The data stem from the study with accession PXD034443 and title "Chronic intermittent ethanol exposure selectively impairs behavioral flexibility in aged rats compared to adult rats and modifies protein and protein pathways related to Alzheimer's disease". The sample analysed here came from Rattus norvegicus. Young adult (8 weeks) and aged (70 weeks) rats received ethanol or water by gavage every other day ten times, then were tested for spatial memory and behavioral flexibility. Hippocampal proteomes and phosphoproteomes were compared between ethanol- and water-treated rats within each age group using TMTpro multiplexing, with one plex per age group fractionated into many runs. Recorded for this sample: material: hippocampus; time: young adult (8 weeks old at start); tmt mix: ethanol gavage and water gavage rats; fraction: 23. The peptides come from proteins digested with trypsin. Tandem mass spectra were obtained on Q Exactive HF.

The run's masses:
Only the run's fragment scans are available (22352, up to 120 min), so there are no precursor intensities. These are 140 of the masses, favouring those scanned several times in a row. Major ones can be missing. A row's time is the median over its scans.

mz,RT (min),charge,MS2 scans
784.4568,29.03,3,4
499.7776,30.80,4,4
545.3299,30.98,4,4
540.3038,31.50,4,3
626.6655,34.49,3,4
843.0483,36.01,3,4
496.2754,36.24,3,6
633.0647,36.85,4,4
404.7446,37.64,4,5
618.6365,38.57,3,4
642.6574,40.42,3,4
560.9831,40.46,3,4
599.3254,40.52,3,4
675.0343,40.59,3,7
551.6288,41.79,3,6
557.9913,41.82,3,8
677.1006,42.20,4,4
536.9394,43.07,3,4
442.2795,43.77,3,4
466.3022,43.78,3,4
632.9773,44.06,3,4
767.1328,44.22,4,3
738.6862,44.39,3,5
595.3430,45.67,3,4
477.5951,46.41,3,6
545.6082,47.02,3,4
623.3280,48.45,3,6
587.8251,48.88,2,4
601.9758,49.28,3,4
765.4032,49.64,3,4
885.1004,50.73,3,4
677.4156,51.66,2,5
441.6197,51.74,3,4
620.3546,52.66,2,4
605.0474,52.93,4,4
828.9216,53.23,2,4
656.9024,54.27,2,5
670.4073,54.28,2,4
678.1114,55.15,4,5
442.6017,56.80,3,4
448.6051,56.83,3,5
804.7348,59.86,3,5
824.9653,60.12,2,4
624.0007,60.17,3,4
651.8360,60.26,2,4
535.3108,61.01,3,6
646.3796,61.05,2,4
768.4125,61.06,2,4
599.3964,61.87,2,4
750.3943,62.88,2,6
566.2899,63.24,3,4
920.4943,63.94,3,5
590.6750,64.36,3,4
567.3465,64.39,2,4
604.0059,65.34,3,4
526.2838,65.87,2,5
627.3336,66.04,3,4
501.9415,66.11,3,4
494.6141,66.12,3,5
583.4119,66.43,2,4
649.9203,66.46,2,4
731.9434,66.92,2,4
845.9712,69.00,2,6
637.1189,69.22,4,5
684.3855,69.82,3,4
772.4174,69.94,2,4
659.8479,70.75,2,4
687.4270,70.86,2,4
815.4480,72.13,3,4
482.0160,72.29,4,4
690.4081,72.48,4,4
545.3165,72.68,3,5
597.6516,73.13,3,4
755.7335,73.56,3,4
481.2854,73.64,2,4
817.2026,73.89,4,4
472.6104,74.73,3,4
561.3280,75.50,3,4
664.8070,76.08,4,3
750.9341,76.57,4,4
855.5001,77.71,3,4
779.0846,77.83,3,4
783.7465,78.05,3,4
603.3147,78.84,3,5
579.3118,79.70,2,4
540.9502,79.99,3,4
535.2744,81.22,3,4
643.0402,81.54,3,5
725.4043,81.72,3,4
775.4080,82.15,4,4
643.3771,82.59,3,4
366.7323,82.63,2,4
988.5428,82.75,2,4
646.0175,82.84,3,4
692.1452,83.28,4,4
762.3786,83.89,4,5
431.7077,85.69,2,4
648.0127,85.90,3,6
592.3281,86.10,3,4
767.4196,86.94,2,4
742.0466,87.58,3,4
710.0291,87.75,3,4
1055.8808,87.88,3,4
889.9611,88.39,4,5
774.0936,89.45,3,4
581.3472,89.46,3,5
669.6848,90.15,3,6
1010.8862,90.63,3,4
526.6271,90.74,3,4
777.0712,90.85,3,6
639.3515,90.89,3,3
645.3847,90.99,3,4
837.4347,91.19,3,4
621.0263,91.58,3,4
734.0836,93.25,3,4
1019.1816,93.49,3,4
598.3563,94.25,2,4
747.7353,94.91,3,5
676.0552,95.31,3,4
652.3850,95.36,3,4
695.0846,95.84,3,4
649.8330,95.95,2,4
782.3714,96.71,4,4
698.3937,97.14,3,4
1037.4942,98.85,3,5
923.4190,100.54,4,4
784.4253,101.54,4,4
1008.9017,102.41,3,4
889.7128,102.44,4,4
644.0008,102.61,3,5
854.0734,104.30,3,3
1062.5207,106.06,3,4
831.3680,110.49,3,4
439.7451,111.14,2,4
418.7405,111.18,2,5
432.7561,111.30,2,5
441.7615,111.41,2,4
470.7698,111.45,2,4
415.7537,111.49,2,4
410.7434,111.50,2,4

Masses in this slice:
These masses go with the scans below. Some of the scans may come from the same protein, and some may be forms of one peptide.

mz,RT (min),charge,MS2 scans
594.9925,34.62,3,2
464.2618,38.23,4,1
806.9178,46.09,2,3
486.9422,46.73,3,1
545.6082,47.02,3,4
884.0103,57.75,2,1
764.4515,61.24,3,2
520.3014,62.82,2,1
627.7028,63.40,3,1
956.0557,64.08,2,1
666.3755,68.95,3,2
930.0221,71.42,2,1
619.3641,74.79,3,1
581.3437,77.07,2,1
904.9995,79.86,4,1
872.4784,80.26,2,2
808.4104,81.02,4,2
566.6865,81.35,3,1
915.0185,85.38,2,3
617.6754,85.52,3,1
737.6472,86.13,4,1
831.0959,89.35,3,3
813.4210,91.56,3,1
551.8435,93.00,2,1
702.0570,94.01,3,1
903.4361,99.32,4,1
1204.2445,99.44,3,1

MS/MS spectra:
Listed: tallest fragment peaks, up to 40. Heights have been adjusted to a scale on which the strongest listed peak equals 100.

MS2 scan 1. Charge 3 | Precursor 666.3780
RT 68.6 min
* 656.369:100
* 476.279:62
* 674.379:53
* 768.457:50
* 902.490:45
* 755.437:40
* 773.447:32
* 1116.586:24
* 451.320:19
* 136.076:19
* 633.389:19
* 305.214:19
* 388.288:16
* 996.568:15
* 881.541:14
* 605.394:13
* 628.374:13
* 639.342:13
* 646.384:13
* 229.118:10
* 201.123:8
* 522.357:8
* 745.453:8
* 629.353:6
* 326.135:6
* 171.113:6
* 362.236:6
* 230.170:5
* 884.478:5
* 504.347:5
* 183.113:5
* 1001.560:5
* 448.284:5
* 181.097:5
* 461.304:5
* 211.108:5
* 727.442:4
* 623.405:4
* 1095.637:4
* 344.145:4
Ions assigned:
- Imm-Y, 136.076
- TV-H2O internal, 183.113
- TV internal, 201.123
- VE-H2O internal, 211.108
- VE internal, 229.118
- tag ion, 305.214
- EVD-H2O internal, 326.135
- EVD internal, 344.145
- b1+, 362.236
- a2+, 448.284
- y1+, 451.320
- b2+, 476.279
- y2-H2O+, 504.347
- y2+, 522.357
- y3+, 605.394
- a4+, 646.384
- b4-H2O+, 656.369
- b4+, 674.379
- a5+, 745.453
- b5-H2O+, 755.437
- y4+, 768.457
- b5+, 773.447
- y5+, 881.541
- b6-H2O+, 884.478
- b6+, 902.490
- y6+, 996.568
- b7+, 1001.560
- y7+, 1095.637
- b8+, 1116.586
Proposed peptides:
1. [+304.2071]-GNPTVEVDLYT[-18.0106]AK[+304.2071]: 85%
Protein: Alpha-enolase (Eno1, P04764)

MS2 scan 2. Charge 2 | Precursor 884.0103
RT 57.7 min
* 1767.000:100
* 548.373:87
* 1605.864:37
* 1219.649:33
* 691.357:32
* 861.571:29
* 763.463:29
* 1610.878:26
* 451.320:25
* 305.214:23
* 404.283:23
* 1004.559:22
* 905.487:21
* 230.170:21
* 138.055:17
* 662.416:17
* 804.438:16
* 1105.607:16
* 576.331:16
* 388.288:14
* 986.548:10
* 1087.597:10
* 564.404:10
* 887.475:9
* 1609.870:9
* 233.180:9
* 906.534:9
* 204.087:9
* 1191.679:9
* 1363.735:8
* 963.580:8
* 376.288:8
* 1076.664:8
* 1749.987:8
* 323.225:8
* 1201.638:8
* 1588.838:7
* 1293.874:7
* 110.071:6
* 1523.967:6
Ions assigned:
- tag ion, 305.214
- a1+, 376.288
- b1+, 404.283
- y1+, 451.320
- y2+, 548.373
- b3+, 576.331
- y3+, 662.416
- b4+, 691.357
- y4+, 763.463
- b5+, 804.438
- b6-H2O+, 887.475
- b6+, 905.487
- y6+, 963.580
- b7-H2O+, 986.548
- b7+, 1004.559
- y7+, 1076.664
- b8-H2O+, 1087.597
- b8+, 1105.607
- b9-H2O+, 1201.638
- b9+, 1219.649
- y10+, 1363.735
Proposed peptides:
1. [+304.2071]-VGDDLTVTNPK[+304.2071]: 99%
Protein: Alpha-enolase (Eno1, P04764) (or a close relative)

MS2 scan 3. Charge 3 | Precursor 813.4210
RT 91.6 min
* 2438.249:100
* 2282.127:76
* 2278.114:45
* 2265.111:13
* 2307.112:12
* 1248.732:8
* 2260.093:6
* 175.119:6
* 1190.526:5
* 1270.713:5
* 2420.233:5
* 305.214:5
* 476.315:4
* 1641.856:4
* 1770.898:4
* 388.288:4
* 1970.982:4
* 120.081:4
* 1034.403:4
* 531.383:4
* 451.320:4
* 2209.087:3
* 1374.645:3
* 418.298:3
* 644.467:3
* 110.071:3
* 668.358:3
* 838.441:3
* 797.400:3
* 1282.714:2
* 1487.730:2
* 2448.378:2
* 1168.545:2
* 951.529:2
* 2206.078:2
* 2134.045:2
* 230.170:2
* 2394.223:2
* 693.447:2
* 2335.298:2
Ions assigned:
- Imm-F, 120.081
- y1+, 175.119
- tag ion, 305.214
- b3+, 668.358
- b4+, 797.400
- y7+, 838.441
- y8+, 951.529
- b7+, 1190.526
- y11+, 1248.732
- b9+, 1374.645
- b10+, 1487.730
- y14+, 1641.856
- y15+, 1770.898
- y17+, 1970.982
- precursor+, 2438.249
Proposed peptides:
1. [+304.2071]-YAEEQQDLALLSISTFQR with a sodium ion in place of a proton (+21.982 Da) (unlocalised): 40%
Protein: AP-3 complex subunit beta (Ap3b2, A0ABK0LE23), if the peptide is right

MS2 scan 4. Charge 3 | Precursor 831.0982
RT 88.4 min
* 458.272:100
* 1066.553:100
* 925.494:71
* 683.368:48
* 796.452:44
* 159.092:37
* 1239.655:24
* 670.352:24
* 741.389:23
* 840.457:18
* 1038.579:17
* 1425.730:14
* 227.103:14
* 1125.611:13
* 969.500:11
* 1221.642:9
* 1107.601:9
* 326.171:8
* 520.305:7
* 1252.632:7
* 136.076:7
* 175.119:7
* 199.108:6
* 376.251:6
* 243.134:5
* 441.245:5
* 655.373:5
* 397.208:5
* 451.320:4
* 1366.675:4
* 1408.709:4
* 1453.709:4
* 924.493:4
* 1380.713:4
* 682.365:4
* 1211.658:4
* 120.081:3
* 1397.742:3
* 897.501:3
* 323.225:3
Ions assigned:
- Imm-Y, 136.076
- Imm-W, 159.092
- y1+, 175.119
- PE-CO internal, 199.108
- PE internal, 227.103
- LE internal, 243.134
- PEV internal, 326.171
- b1+, 376.251
- PEVA internal, 397.208
- y4-NH3+, 441.245
- y4+, 458.272
- b3+, 520.305
- a4+, 655.373
- y6+, 670.352
- b4+, 683.368
- y7+, 741.389
- b5+, 796.452
- y8+, 840.457
- a6+, 897.501
- b6+, 925.494
- y9+, 969.500
- b7+, 1038.579
- y10+, 1066.553
- b8-H2O+, 1107.601
- b8+, 1125.611
- a9+, 1211.658
- b9-H2O+, 1221.642
- b9+, 1239.655
- y11+, 1252.632
- y12+, 1366.675
- a10+, 1397.742
- b10-NH3+, 1408.709
- b10+, 1425.730
- y13+, 1453.709
Proposed peptides:
1. [+304.2071]-ASGYLELSNWPEVAPDPSVR: 99%
Protein: a variant or close relative of AP-3 complex subunit beta (Ap3b2, A0ABK0LE23)

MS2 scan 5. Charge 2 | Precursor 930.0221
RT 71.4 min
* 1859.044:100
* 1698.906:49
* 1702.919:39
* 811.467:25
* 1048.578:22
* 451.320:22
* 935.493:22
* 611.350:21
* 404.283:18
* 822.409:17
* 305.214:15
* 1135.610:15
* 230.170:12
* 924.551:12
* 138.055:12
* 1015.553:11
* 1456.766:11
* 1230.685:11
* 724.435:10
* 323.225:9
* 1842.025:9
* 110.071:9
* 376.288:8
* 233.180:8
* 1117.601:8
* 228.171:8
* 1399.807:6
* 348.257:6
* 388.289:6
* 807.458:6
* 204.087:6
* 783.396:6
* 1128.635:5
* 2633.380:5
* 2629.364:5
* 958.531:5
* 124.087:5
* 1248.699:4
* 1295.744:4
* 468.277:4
Ions assigned:
- tag ion, 305.214
- a1+, 376.288
- b1+, 404.283
- y1+, 451.320
- y2+, 611.350
- y3+, 724.435
- y4+, 811.467
- b5+, 822.409
- y5+, 924.551
- b6+, 935.493
- b7+, 1048.578
- b8-H2O+, 1117.601
- b8+, 1135.610
- b9-H2O+, 1230.685
- b9+, 1248.699
- precursor+, 1859.044
Proposed peptides:
1. [+304.2071]-VC[+57.0215]GSNLLSIC[+57.0215]K[+304.2071]: 99%
Protein: Myelin proteolipid protein (Plp1, P60203)

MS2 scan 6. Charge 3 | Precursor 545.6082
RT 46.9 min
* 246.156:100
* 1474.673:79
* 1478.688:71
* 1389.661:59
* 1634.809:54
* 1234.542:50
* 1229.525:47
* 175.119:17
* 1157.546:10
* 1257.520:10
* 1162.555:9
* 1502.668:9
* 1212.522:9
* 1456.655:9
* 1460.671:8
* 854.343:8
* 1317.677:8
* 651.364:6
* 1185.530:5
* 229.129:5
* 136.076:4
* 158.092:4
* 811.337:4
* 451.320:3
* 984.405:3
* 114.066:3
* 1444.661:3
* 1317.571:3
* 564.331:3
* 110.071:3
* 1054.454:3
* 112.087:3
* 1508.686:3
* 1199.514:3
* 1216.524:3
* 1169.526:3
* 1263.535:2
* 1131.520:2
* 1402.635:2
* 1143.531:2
Ions assigned:
- Imm-R-NH3, 112.087
- y1-NH3+, 158.092
- y1+, 175.119
- y2-NH3+, 229.129
- y2+, 246.156
- b3+, 564.331
- b4+, 651.364
- y8-NH3+, 854.343
- y10-NH3+, 1054.454
- y12-NH3+, 1212.522
- b11+, 1389.661
- precursor+, 1634.809
Proposed peptides:
1. [+304.2071]-TSASIGSLC[+57.0215]ADAR, carrying a sodium ion in place of a proton (+21.982 Da) at an undetermined site: 40%
Protein: Myelin proteolipid protein (Plp1, P60203), if the peptide is right

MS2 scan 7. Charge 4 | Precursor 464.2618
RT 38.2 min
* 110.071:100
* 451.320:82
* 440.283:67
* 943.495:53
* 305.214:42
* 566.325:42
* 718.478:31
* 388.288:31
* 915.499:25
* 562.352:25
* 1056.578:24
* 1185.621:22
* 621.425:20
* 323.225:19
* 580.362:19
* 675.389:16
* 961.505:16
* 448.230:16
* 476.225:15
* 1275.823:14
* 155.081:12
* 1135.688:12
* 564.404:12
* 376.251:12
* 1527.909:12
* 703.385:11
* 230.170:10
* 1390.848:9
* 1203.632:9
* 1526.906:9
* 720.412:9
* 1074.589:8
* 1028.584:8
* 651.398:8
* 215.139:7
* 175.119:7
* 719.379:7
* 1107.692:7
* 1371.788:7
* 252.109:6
Ions assigned:
- Imm-H, 110.071
- NH internal, 252.109
- tag ion, 305.214
- y1+, 451.320
- y2-H2O+, 562.352
- y2+, 580.362
- y3+, 651.398
- b5-H2O+, 943.495
- b5+, 961.505
- y6+, 1056.578
- b6+, 1074.589
- b7-H2O+, 1185.621
- b7+, 1203.632
Proposed peptides:
1. [+304.2071]-ELNHYLEAEK[+304.2071]: 99%
Protein: Rab GTPase-binding effector protein 1 (Rabep1, O35550)

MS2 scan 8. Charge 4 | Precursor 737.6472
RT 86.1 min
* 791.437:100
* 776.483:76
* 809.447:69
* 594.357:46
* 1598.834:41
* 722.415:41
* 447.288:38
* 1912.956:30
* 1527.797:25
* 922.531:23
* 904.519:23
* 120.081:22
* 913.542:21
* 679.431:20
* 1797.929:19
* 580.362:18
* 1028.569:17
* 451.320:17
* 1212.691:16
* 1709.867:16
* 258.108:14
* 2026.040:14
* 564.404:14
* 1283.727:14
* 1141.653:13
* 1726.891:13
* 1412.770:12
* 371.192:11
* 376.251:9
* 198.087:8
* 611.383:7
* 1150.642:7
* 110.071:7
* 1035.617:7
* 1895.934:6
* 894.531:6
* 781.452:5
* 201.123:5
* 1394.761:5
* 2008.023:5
Ions assigned:
- Imm-H, 110.071
- Imm-F, 120.081
- SL internal, 201.123
- AALD internal, 371.192
- b1+, 376.251
- b2+, 447.288
- y1+, 451.320
- y2+, 564.404
- b3+, 594.357
- y3+, 679.431
- b4+, 722.415
- y4+, 776.483
- a5+, 781.452
- b5-H2O+, 791.437
- b5+, 809.447
- a6+, 894.531
- b6-H2O+, 904.519
- y5+, 913.542
- b6+, 922.531
- y6+, 1028.569
- b7+, 1035.617
- y7+, 1141.653
- b8+, 1150.642
- y8+, 1212.691
- y9+, 1283.727
- y10-H2O+, 1394.761
- y10+, 1412.770
- y11+, 1527.797
- y12+, 1598.834
- y13-NH3+, 1709.867
- y13+, 1726.891
- y14+, 1797.929
- y15-NH3+, 1895.934
- y15+, 1912.956
- y16-H2O+, 2008.023
- y16+, 2026.040
Proposed peptides:
1. [+304.2071]-AAFQSLLDAQADEAALDHPDLK[+304.2071]: 99%
Protein: COMM domain-containing protein 3 (Commd3, Q6P9U3)

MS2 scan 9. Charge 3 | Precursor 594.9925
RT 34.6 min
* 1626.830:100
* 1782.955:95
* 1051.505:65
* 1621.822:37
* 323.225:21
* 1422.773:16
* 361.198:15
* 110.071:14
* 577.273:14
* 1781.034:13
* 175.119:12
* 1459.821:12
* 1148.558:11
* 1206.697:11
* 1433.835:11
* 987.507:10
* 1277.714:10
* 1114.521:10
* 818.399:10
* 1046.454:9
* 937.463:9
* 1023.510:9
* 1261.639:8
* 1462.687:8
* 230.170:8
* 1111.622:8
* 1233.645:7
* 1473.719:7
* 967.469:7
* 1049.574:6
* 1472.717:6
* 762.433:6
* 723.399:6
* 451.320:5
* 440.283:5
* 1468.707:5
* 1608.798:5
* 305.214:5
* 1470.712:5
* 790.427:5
Ions assigned:
- y1+, 175.119
- tag ion, 305.214
- y2+, 361.198
- y4+, 577.273
- y9+, 1046.454
- b6+, 1206.697
- b8+, 1422.773
- precursor+, 1782.955
Proposed peptides:
1. [+304.2071]-K[+304.2071]GPEADSEWR: 90%
Protein: Eukaryotic translation initiation factor 3 subunit A (Eif3a, Q1JU68)

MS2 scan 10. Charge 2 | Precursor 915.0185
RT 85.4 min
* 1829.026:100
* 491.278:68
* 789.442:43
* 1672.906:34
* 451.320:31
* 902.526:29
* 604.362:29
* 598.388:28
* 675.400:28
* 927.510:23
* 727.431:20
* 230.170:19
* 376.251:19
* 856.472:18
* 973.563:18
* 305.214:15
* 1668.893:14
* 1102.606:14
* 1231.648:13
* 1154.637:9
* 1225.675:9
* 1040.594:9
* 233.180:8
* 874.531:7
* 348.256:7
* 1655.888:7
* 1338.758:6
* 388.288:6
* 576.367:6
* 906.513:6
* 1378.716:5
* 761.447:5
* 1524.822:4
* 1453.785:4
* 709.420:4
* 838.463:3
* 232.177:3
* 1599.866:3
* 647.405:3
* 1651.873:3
Ions assigned:
- tag ion, 305.214
- a1+, 348.256
- b1+, 376.251
- y1+, 451.320
- b2+, 491.278
- a3+, 576.367
- y2+, 598.388
- b3+, 604.362
- a4+, 647.405
- b4+, 675.400
- y3-H2O+, 709.420
- y3+, 727.431
- a5+, 761.447
- b5+, 789.442
- y4-H2O+, 838.463
- y4+, 856.472
- a6+, 874.531
- b6+, 902.526
- precursor-NH3++, 906.513
- y5+, 927.510
- b7+, 973.563
- y6+, 1040.594
- b8+, 1102.606
- y7+, 1154.637
- y8+, 1225.675
- b9+, 1231.648
- y9+, 1338.758
- b10+, 1378.716
- y10+, 1453.785
- precursor+, 1829.026
Proposed peptides:
1. [+304.2071]-ADIANLAEEFK[+304.2071]: 99%
Protein: Aconitate hydratase, mitochondrial (Aco2, Q9ER34)

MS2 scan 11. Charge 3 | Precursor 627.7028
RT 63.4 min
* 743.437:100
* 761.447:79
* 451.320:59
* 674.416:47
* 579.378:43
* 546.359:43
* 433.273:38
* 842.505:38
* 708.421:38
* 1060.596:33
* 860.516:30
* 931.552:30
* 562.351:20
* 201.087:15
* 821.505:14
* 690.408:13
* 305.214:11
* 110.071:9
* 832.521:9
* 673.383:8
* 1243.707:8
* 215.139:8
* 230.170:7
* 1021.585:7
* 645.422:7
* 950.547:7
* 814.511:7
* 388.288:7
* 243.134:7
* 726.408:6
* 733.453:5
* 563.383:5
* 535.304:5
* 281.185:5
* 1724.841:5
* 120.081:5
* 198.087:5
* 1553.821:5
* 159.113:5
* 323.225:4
Ions assigned:
- AE internal, 201.087
- EL-CO internal, 215.139
- EL internal, 243.134
- tag ion, 305.214
- b1+, 433.273
- y1+, 451.320
- b2+, 546.359
- y2-NH3+, 562.351
- y2+, 579.378
- b3+, 674.416
- y3-H2O+, 690.408
- y3+, 708.421
- a4+, 733.453
- b4-H2O+, 743.437
- b4+, 761.447
- y4+, 821.505
- a5+, 832.521
- b5-H2O+, 842.505
- b5+, 860.516
- b6+, 931.552
- y5+, 950.547
- y6+, 1021.585
- b7+, 1060.596
Proposed peptides:
1. [+304.2071]-QLQSVAELEQK[+304.2071]: 99%
Protein: HECT domain E3 ubiquitin protein ligase 4 (Hectd4, A0A8I5ZZM0)

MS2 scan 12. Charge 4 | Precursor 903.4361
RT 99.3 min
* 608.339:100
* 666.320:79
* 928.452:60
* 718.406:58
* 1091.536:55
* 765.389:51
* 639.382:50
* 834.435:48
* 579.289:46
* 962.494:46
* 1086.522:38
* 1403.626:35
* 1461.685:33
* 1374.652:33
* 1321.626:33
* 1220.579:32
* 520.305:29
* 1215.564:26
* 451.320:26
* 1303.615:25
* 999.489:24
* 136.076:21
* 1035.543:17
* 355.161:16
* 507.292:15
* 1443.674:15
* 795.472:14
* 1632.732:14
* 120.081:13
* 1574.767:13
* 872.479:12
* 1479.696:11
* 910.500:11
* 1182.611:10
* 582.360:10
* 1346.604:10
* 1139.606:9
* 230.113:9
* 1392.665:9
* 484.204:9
Ions assigned:
- Imm-Y, 136.076
- TQ internal, 230.113
- PEQ internal, 355.161
- PEQE internal, 484.204
- b2+, 507.292
- y5+, 579.289
- b3+, 608.339
- y6+, 666.320
- y7+, 765.389
- b5+, 834.435
- y8+, 928.452
- b6+, 962.494
- y9+, 999.489
- y10+, 1086.522
- b7+, 1091.536
- y11+, 1215.564
- b8+, 1220.579
- b9-H2O+, 1303.615
- b9+, 1321.626
- y12+, 1346.604
- b10-H2O+, 1374.652
- b10+, 1392.665
- y13+, 1403.626
- b11-H2O+, 1461.685
- b11+, 1479.696
- b12-H2O+, 1574.767
- y15+, 1632.732
Proposed peptides:
1. [+304.2071]-AMTPEQEETASLLSSVTQGMESAYVSPSGYR: 99%
Protein: Rab GTPase-binding effector protein 1 (Rabep1, O35550)

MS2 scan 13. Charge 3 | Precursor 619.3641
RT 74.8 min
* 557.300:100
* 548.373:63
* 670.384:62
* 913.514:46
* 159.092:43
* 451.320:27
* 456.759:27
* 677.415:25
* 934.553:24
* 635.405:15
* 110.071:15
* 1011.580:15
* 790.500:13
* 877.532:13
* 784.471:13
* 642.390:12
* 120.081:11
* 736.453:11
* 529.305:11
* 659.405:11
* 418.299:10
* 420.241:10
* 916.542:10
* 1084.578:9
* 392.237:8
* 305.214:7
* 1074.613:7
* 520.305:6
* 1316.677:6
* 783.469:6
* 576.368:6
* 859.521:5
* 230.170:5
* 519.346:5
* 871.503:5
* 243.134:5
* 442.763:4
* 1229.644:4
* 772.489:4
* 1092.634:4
Ions assigned:
- Imm-W, 159.092
- tag ion, 305.214
- b1+, 418.299
- y1+, 451.320
- b2+, 519.346
- y2+, 548.373
- b3+, 576.368
- y3+, 635.405
- b4-H2O+, 659.405
- b4+, 677.415
- y4+, 736.453
- b5-H2O+, 772.489
- b5+, 790.500
- b6-H2O+, 859.521
- b6+, 877.532
- b7-H2O+, 916.542
- b7+, 934.553
Proposed peptides:
1. [+304.2071]-LTGTLSGWTSPK[+304.2071]: 99%
Protein: Aconitate hydratase, mitochondrial (Aco2, Q9ER34)

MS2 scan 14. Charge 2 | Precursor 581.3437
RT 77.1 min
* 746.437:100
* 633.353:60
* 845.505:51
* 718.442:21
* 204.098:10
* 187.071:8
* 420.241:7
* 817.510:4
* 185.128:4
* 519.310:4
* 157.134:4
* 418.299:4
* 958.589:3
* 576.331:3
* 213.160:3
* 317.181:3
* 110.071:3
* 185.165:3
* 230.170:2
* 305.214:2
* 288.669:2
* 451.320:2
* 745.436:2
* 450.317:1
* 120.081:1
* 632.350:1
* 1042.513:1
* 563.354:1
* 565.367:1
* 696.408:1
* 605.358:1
Ions assigned:
- LA-CO internal, 157.134
- LA internal, 185.128
- IV-CO internal, 185.165
- y2-NH3+, 187.071
- y2+, 204.098
- IV internal, 213.160
- tag ion, 305.214
- y3+, 317.181
- b1+, 420.241
- b2+, 519.310
- b3+, 576.331
- a4+, 605.358
- b4+, 633.353
- a5+, 718.442
- b5+, 746.437
- a6+, 817.510
- b6+, 845.505
- b7+, 958.589
Proposed peptides:
1. [+304.2071]-DVGGIVLAN: 99%
Protein: Aconitate hydratase, mitochondrial (Aco2, Q9ER34)

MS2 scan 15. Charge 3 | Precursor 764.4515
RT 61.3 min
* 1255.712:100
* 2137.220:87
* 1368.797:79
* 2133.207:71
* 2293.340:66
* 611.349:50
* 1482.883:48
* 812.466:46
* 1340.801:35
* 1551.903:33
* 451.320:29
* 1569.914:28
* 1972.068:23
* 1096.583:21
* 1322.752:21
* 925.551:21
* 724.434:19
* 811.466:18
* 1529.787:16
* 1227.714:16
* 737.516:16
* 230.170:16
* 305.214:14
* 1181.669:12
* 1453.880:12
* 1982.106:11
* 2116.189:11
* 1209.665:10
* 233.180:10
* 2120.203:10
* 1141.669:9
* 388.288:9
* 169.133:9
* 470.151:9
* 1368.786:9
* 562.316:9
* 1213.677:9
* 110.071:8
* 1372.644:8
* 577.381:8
Compared with scan 5, the neutral mass is about 432.30 Da heavier. Shared peaks include scan 5's y1+, y2+, y3+ and y4+.
Ions assigned:
- tag ion, 305.214
- y1+, 451.320
- y2+, 611.349
- y3+, 724.434
- b1+, 737.516
- y4+, 811.466
Proposed peptides:
1. [+304.2071]-K[+304.2071]VC[+57.0215]GSNLLSIC[+57.0215]K[+304.2071]: 90%
Protein: Myelin proteolipid protein (Plp1, P60203)

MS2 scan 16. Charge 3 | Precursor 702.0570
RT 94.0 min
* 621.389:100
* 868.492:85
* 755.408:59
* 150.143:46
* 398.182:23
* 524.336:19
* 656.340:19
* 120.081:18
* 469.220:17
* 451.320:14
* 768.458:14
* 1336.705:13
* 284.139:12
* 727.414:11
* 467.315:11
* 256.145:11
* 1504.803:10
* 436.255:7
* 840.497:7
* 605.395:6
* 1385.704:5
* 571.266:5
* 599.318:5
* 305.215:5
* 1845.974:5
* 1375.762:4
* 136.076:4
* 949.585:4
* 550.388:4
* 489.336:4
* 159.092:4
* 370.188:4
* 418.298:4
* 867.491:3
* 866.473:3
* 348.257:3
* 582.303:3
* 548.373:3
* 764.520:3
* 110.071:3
Ions assigned:
- Imm-F, 120.081
- Imm-Y, 136.076
- Imm-W, 159.092
- PW-CO internal, 256.145
- PW internal, 284.139
- tag ion, 305.215
- PWN internal, 398.182
- b1+, 436.255
- y1+, 451.320
- PWNA internal, 469.220
- b2+, 599.318
- y3+, 621.389
- b3+, 656.340
- a4+, 727.414
- b4+, 755.408
- y4+, 768.458
- a5+, 840.497
- b5+, 868.492
- b9+, 1336.705
Proposed peptides:
1. [+304.2071]-MYGVLPWNAFP[+15.9949]GK[+304.2071]: 25%
Protein: Myelin proteolipid protein (Plp1, P60203), if the peptide is right

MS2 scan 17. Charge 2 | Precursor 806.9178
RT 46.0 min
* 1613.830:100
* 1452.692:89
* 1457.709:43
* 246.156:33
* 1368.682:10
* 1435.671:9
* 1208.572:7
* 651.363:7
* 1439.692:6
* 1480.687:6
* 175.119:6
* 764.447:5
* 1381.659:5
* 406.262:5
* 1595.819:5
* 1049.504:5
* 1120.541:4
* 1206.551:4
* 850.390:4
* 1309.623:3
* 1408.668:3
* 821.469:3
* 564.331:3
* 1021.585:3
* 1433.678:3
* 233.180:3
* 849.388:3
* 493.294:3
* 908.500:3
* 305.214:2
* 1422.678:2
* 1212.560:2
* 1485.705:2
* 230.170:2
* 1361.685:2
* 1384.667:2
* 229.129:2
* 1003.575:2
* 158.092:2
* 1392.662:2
Ions assigned:
- y1-NH3+, 158.092
- y1+, 175.119
- y2-NH3+, 229.129
- y2+, 246.156
- tag ion, 305.214
- b1+, 406.262
- b2+, 493.294
- b3+, 564.331
- b4+, 651.363
- b5+, 764.447
- b6+, 821.469
- y8+, 849.388
- b7+, 908.500
- b8-H2O+, 1003.575
- b8+, 1021.585
- y10+, 1049.504
- y11+, 1120.541
Proposed peptides:
1. [+304.2071]-TSASIGSLC[+57.0215]ADAR: 99%
Protein: Myelin proteolipid protein (Plp1, P60203)

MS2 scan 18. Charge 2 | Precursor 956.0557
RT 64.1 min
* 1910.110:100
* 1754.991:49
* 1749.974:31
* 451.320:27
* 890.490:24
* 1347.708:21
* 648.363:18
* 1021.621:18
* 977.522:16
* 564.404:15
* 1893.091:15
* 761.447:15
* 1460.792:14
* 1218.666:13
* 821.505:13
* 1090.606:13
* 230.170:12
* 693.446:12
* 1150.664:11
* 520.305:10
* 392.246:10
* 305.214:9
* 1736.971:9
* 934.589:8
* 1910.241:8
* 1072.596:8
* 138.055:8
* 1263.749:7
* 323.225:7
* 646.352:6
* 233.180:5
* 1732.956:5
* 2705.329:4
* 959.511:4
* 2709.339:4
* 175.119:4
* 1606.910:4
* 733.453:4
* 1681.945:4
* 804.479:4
Ions assigned:
- tag ion, 305.214
- b1+, 392.246
- y1+, 451.320
- b2+, 520.305
- y2+, 564.404
- b3+, 648.363
- y3+, 693.446
- a4+, 733.453
- b4+, 761.447
- y4-NH3+, 804.479
- y4+, 821.505
- b5+, 890.490
- y5+, 934.589
- b6-H2O+, 959.511
- b6+, 977.522
- y6+, 1021.621
- b7-H2O+, 1072.596
- b7+, 1090.606
- y7+, 1150.664
- b8+, 1218.666
- y8+, 1263.749
- b9+, 1347.708
- b10+, 1460.792
Proposed peptides:
1. [+304.2071]-SQQLESLQEIK[+304.2071]: 99%
Protein: Rab GTPase-binding effector protein 1 (Rabep1, O35550)

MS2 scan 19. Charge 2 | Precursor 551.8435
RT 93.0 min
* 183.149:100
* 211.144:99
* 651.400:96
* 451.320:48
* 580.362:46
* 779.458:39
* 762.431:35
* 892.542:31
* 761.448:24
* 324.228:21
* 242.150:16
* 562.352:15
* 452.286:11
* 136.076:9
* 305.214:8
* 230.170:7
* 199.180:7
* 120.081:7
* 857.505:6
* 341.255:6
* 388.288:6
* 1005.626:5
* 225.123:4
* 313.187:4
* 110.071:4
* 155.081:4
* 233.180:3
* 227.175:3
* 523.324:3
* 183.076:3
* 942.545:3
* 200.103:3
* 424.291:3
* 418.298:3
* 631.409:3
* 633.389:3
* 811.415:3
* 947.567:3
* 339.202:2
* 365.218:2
Ions assigned:
- PG internal, 155.081
- IP-CO internal, 183.149
- a2+, 199.180
- GAA internal, 200.103
- IP internal, 211.144
- b2+, 227.175
- tag ion, 305.214
- b3+, 324.228
- IPGA internal, 339.202
- a5+, 424.291
- y1+, 451.320
- b5+, 452.286
- b6+, 523.324
- y2-H2O+, 562.352
- y2+, 580.362
- y3-H2O+, 633.389
- y3+, 651.400
- y5-H2O+, 761.448
- y5-NH3+, 762.431
- y5+, 779.458
Proposed peptides:
1. IIPGAAEK[+304.2071]: 95%
Protein: Septin-2 (Septin2, Q91Y81)

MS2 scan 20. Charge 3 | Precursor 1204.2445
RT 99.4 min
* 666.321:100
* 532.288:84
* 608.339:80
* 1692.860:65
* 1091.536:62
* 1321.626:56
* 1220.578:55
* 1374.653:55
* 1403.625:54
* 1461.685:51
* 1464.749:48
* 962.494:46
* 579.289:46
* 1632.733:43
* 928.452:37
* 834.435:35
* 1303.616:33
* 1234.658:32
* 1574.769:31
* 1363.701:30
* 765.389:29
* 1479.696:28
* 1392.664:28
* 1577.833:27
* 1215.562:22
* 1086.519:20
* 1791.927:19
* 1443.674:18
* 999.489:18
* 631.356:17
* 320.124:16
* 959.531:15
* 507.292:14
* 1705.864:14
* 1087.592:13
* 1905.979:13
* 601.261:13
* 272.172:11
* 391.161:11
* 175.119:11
The same neutral mass as scan 12, in a different charge state and at about the same time. Recurring here: that scan's y6+, y7+, y8+, y9+, y10+, y11+, y13+ and y15+.
Ions assigned:
- y1+, 175.119
- b2+, 507.292
- y5+, 579.289
- b3+, 608.339
- y6+, 666.321
- y7+, 765.389
- b5+, 834.435
- y8+, 928.452
- b6+, 962.494
- y9+, 999.489
- y10+, 1086.519
- b7+, 1091.536
- y11+, 1215.562
- b8+, 1220.578
- b9-H2O+, 1303.616
- b9+, 1321.626
- b10-H2O+, 1374.653
- b10+, 1392.664
- y13+, 1403.625
- b11-H2O+, 1461.685
- b11+, 1479.696
- b12-H2O+, 1574.769
- y15+, 1632.733
- b13+, 1705.864
Proposed peptides:
1. [+304.2071]-AMTPEQEETASLLSSVTQGMESAYVSPSGYR: 99%
Protein: Rab GTPase-binding effector protein 1 (Rabep1, O35550)

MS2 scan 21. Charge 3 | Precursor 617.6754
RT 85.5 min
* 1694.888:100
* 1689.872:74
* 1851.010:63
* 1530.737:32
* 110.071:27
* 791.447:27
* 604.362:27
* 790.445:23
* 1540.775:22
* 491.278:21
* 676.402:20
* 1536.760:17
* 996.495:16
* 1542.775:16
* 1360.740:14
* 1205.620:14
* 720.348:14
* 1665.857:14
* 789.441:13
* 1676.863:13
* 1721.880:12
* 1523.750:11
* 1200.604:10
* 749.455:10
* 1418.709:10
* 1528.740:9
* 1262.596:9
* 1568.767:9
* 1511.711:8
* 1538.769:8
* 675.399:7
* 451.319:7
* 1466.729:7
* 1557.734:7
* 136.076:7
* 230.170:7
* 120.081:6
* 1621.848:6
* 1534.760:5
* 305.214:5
Ions assigned:
- Imm-F, 120.081
- tag ion, 305.214
- y1+, 451.319
- b2+, 491.278
- b3+, 604.362
- b4+, 675.399
- b5+, 789.441
- y9+, 1360.740
- precursor+, 1851.010
Proposed peptides:
1. [+304.2071]-ADIANLAEEFK[+304.2071] + a sodium ion in place of a proton (+21.982 Da) (site open): 40%
Protein: Aconitate hydratase, mitochondrial (Aco2, Q9ER34), if the peptide is right

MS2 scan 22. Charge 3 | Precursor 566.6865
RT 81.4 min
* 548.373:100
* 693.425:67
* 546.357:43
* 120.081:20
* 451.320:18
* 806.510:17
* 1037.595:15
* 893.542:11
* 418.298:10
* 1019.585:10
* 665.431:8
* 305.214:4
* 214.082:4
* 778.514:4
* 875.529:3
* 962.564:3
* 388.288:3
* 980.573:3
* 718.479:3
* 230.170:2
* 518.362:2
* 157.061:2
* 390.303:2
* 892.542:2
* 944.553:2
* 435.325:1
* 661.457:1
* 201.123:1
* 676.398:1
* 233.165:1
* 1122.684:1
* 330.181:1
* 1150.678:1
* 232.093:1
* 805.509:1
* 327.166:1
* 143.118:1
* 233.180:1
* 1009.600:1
Ions assigned:
- Imm-F, 120.081
- IS internal, 201.123
- SSG-H2O internal, 214.082
- SSG internal, 232.093
- tag ion, 305.214
- a1+, 390.303
- b1+, 418.298
- y1+, 451.320
- a2+, 518.362
- b2+, 546.357
- y2+, 548.373
- y3+, 661.457
- a3+, 665.431
- b3-NH3+, 676.398
- b3+, 693.425
- y4+, 718.479
- a4+, 778.514
- y5+, 805.509
- b4+, 806.510
- b5-H2O+, 875.529
- y6+, 892.542
- b5+, 893.542
- b6-H2O+, 962.564
- b6+, 980.573
- a7+, 1009.600
- b7-H2O+, 1019.585
- b7+, 1037.595
- a8+, 1122.684
- b8+, 1150.678
Proposed peptides:
1. [+304.2071]-LQFISSGLPK[+304.2071]: 99%
Protein: Aconitate hydratase, mitochondrial (Aco2, Q9ER34)

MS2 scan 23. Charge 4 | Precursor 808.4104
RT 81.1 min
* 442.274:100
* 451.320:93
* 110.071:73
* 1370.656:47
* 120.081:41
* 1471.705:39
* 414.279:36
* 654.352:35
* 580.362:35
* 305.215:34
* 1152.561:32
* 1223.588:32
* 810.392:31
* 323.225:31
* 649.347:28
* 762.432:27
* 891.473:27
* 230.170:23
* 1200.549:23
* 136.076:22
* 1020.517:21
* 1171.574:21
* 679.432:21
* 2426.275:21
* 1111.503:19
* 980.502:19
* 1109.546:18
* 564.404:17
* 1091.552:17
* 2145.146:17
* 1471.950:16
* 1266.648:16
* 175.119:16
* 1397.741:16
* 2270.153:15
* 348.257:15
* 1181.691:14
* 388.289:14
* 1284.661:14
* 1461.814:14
Ions assigned:
- Imm-H, 110.071
- Imm-F, 120.081
- y1+, 175.119
- a1+, 414.279
- b1+, 442.274
- y7+, 980.502
- y8-H2O+, 1091.552
- y8+, 1109.546
- b8-NH3+, 1152.561
- y9+, 1223.588
- y10+, 1370.656
- y11+, 1471.705
- y17-H2O+, 2145.146
Proposed peptides:
1. [+304.2071]-HPNGTQETILLNHTFNETQ[+0.9840]IEWFR: 80%
Protein: Aconitate hydratase, mitochondrial (Aco2, Q9ER34), if the peptide is right

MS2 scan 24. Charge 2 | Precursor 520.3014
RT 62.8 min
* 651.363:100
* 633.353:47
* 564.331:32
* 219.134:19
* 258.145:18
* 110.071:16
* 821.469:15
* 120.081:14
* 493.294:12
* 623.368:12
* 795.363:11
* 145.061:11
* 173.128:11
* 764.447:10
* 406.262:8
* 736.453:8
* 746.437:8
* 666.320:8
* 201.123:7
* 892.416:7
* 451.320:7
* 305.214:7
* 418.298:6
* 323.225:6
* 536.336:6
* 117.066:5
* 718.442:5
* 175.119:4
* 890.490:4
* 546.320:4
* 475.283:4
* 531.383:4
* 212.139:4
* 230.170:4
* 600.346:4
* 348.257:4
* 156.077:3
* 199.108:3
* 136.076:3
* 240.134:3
Against scan 17, the neutral mass is about 573.23 Da lighter. The peaks in common include that scan's b1+, b2+, b3+, b4+, b5+ and b6+.
Ions assigned:
- GS-CO internal, 117.066
- GS internal, 145.061
- y2-H2O+, 201.123
- y2+, 219.134
- y3-H2O+, 258.145
- tag ion, 305.214
- b1+, 406.262
- b2-H2O+, 475.283
- b2+, 493.294
- a3+, 536.336
- b3-H2O+, 546.320
- b3+, 564.331
- a4+, 623.368
- b4-H2O+, 633.353
- b4+, 651.363
- a5+, 736.453
- b5-H2O+, 746.437
- b5+, 764.447
- b6+, 821.469
- b7-H2O+, 890.490
Proposed peptides:
1. [+304.2071]-TSASIGSL: 99%
Protein: Myelin proteolipid protein (Plp1, P60203)

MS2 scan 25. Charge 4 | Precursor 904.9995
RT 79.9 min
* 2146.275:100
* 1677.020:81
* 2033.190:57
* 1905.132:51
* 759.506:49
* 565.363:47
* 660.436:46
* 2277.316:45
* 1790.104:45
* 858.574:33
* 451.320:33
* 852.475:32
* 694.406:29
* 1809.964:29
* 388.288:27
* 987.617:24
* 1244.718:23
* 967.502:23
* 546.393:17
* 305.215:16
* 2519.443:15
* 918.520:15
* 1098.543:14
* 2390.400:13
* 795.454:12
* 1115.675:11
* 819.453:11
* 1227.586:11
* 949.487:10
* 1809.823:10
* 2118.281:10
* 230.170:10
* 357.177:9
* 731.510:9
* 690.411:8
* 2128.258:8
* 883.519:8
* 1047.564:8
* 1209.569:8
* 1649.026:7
Ions assigned:
- tag ion, 305.215
- VEQ internal, 357.177
- y1+, 451.320
- b2+, 546.393
- y2+, 565.363
- b3+, 660.436
- QEK[+304.2071] internal, 690.411
- y3+, 694.406
- a4+, 731.510
- b4+, 759.506
- y4+, 795.454
- EQEK[+304.2071] internal, 819.453
- y5+, 852.475
- b5+, 858.574
- y6-H2O+, 949.487
- y6+, 967.502
- b6+, 987.617
- y7+, 1098.543
- b7+, 1115.675
- y8-H2O+, 1209.569
- y8+, 1227.586
- b8+, 1244.718
- a9+, 1649.026
- b9+, 1677.020
- b10+, 1790.104
- b11+, 1905.132
- b12+, 2033.190
- a13+, 2118.281
- b13-H2O+, 2128.258
- b13+, 2146.275
- b14+, 2277.316
- b15+, 2390.400
- b16+, 2519.443
Proposed peptides:
1. K[+304.2071]LNVVEQEK[+304.2071]IDQLMIEMDGTENK[+304.2071]: 99%
Protein: Alpha-enolase (Eno1, P04764)

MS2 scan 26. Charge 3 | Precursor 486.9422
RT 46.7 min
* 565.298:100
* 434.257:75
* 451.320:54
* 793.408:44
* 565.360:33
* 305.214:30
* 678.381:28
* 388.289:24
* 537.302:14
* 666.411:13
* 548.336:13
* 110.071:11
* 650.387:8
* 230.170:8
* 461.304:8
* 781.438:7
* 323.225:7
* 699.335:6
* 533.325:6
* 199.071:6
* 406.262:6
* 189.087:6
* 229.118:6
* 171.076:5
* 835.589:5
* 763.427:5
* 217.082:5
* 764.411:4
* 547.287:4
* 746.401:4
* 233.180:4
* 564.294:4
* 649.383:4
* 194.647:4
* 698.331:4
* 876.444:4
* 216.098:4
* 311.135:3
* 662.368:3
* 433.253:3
Ions assigned:
- DT-CO internal, 189.087
- DT-H2O internal, 199.071
- TN internal, 216.098
- DT internal, 217.082
- LD internal, 229.118
- tag ion, 305.214
- a1+, 406.262
- b1+, 434.257
- y1+, 451.320
- a2+, 537.302
- b2-H2O+, 547.287
- y2-NH3+, 548.336
- b2+, 565.298
- y2+, 565.360
- y3-NH3+, 649.383
- a3+, 650.387
- y3+, 666.411
- b3+, 678.381
- y4-H2O+, 763.427
- y4-NH3+, 764.411
- y4+, 781.438
- b4+, 793.408
- b5-H2O+, 876.444
Proposed peptides:
1. [+304.2071]-EMLDTNK[+304.2071]: 99%
Protein: AP-3 complex subunit beta (Ap3b2, A0ABK0LE23)

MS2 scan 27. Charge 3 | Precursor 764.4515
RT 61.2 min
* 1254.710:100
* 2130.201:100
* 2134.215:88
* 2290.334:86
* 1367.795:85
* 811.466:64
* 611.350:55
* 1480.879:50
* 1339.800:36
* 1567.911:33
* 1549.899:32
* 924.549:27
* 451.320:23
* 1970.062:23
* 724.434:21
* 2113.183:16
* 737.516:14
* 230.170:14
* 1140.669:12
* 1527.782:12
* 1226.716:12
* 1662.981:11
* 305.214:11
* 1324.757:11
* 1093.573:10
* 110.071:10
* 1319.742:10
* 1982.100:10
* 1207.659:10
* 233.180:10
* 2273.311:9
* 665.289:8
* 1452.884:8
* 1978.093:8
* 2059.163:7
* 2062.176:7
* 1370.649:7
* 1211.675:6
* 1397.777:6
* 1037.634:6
Same precursor as scan 15 and at about the same time. Recurring here: that scan's b1+, y1+, y2+, y3+ and y4+.
Ions assigned:
- tag ion, 305.214
- y1+, 451.320
- y2+, 611.350
- y3+, 724.434
- b1+, 737.516
- y4+, 811.466
- y5+, 924.549
- y6+, 1037.634
- b5+, 1140.669
- a6+, 1226.716
- b6+, 1254.710
- a7+, 1339.800
- b7+, 1367.795
- a8+, 1452.884
- b8+, 1480.879
- b9-H2O+, 1549.899
- b9+, 1567.911
- b10-H2O+, 1662.981
Proposed peptides:
1. [+304.2071]-K[+304.2071]VC[+57.0215]GSNLLSIC[+57.0215]K[+304.2071]: 99%
Protein: Myelin proteolipid protein (Plp1, P60203)

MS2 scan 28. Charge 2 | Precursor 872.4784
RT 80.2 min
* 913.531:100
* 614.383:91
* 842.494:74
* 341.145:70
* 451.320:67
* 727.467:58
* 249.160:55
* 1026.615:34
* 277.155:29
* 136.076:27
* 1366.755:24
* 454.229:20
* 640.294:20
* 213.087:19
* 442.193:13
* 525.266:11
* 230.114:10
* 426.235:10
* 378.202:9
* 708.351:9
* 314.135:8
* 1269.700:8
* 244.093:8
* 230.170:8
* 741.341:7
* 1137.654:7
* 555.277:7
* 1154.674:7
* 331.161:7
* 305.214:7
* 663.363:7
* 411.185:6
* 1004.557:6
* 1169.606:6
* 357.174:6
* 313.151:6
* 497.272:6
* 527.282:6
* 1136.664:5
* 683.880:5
Ions assigned:
- Imm-Y, 136.076
- PD internal, 213.087
- DQ internal, 244.093
- a2+, 249.160
- b2+, 277.155
- tag ion, 305.214
- TPD internal, 314.135
- PDQ internal, 341.145
- b3+, 378.202
- TPDQ internal, 442.193
- y1+, 451.320
- PDQL internal, 454.229
- PDQLA internal, 525.266
- y2+, 614.383
- PDQLAD internal, 640.294
- y9++, 683.880
- y3+, 727.467
- y4+, 842.494
- y5+, 913.531
- y6+, 1026.615
- y7-H2O+, 1136.664
- y7-NH3+, 1137.654
- y7+, 1154.674
- y8+, 1269.700
- y9+, 1366.755
Proposed peptides:
1. YITPDQLADLYK[+304.2071]: 99%
Protein: Alpha-enolase (Eno1, P04764)

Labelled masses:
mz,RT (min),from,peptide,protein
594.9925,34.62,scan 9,[+304.2071]-K[+304.2071]GPEADSEWR,Eif3a
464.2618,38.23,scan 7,[+304.2071]-ELNHYLEAEK[+304.2071],Rabep1
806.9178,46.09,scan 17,[+304.2071]-TSASIGSLC[+57.0215]ADAR,Plp1
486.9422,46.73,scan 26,[+304.2071]-EMLDTNK[+304.2071],Ap3b2
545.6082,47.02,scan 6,"[+304.2071]-TSASIGSLC[+57.0215]ADAR and a sodium ion in place of a proton (+21.982 Da), position not fixed by the fragments (only a guess)","Plp1, if the peptide is right"
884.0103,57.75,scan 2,[+304.2071]-VGDDLTVTNPK[+304.2071],Eno1 (or a close relative)
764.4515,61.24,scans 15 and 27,[+304.2071]-K[+304.2071]VC[+57.0215]GSNLLSIC[+57.0215]K[+304.2071],Plp1
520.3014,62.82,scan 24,[+304.2071]-TSASIGSL,Plp1
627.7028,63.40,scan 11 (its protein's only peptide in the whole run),[+304.2071]-QLQSVAELEQK[+304.2071],Hectd4 (rests on one peptide)
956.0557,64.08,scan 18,[+304.2071]-SQQLESLQEIK[+304.2071],Rabep1
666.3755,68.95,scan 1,[+304.2071]-GNPTVEVDLYT[-18.0106]AK[+304.2071],Eno1
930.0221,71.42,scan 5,[+304.2071]-VC[+57.0215]GSNLLSIC[+57.0215]K[+304.2071],Plp1
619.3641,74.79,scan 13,[+304.2071]-LTGTLSGWTSPK[+304.2071],Aco2
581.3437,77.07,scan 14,[+304.2071]-DVGGIVLAN,Aco2
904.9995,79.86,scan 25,K[+304.2071]LNVVEQEK[+304.2071]IDQLMIEMDGTENK[+304.2071],Eno1
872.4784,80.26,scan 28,YITPDQLADLYK[+304.2071],Eno1
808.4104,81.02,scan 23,[+304.2071]-HPNGTQETILLNHTFNETQ[+0.9840]IEWFR (uncertain),"Aco2, if the peptide is right"
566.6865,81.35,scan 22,[+304.2071]-LQFISSGLPK[+304.2071],Aco2
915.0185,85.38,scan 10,[+304.2071]-ADIANLAEEFK[+304.2071],Aco2
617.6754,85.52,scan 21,"[+304.2071]-ADIANLAEEFK[+304.2071], carrying a sodium ion in place of a proton (+21.982 Da) at an undetermined site (only a guess)","Aco2, if the peptide is right"
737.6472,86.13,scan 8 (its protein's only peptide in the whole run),[+304.2071]-AAFQSLLDAQADEAALDHPDLK[+304.2071],Commd3 (rests on one peptide)
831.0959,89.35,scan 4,[+304.2071]-ASGYLELSNWPEVAPDPSVR,a variant or close relative of Ap3b2
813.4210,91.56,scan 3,[+304.2071]-YAEEQQDLALLSISTFQR with a sodium ion in place of a proton (+21.982 Da); the site is not settled (only a guess),"Ap3b2, if the peptide is right"
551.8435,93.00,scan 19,IIPGAAEK[+304.2071],Septin2
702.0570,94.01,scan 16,[+304.2071]-MYGVLPWNAFP[+15.9949]GK[+304.2071] (only a guess),"Plp1, if the peptide is right"
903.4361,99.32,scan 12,[+304.2071]-AMTPEQEETASLLSSVTQGMESAYVSPSGYR,Rabep1
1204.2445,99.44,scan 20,[+304.2071]-AMTPEQEETASLLSSVTQGMESAYVSPSGYR,Rabep1

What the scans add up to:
- Scans 1, 2, 25 and 28: 4 peptides of Alpha-enolase (Eno1, P04764). These scans cover residues 16-28, 81-103, 270-281 and 316-326 of its 434 residues. 1 of the peptides could also come from a close relative.
- Scans 4 and 26: 2 peptides of AP-3 complex subunit beta (Ap3b2, A0ABK0LE23) or of its close relatives. Scan 3 may belong here too.
- Scans 5, 15, 17, 24 and 27: 4 peptides of Myelin proteolipid protein (Plp1, P60203). These scans cover residues 193-205 and 218-229 of its 277 residues. Scans 6 and 16 may belong here too.
- Scans 7, 12, 18 and 20: 3 peptides of Rab GTPase-binding effector protein 1 (Rabep1, O35550). These scans cover residues 219-228, 478-508 and 766-776 of its 862 residues.
- Scans 10, 13, 14 and 22: 4 peptides of Aconitate hydratase, mitochondrial (Aco2, Q9ER34). These scans cover residues 108-117, 234-245, 313-323 and 438-446 of its 780 residues. Scans 21 and 23 may belong here too.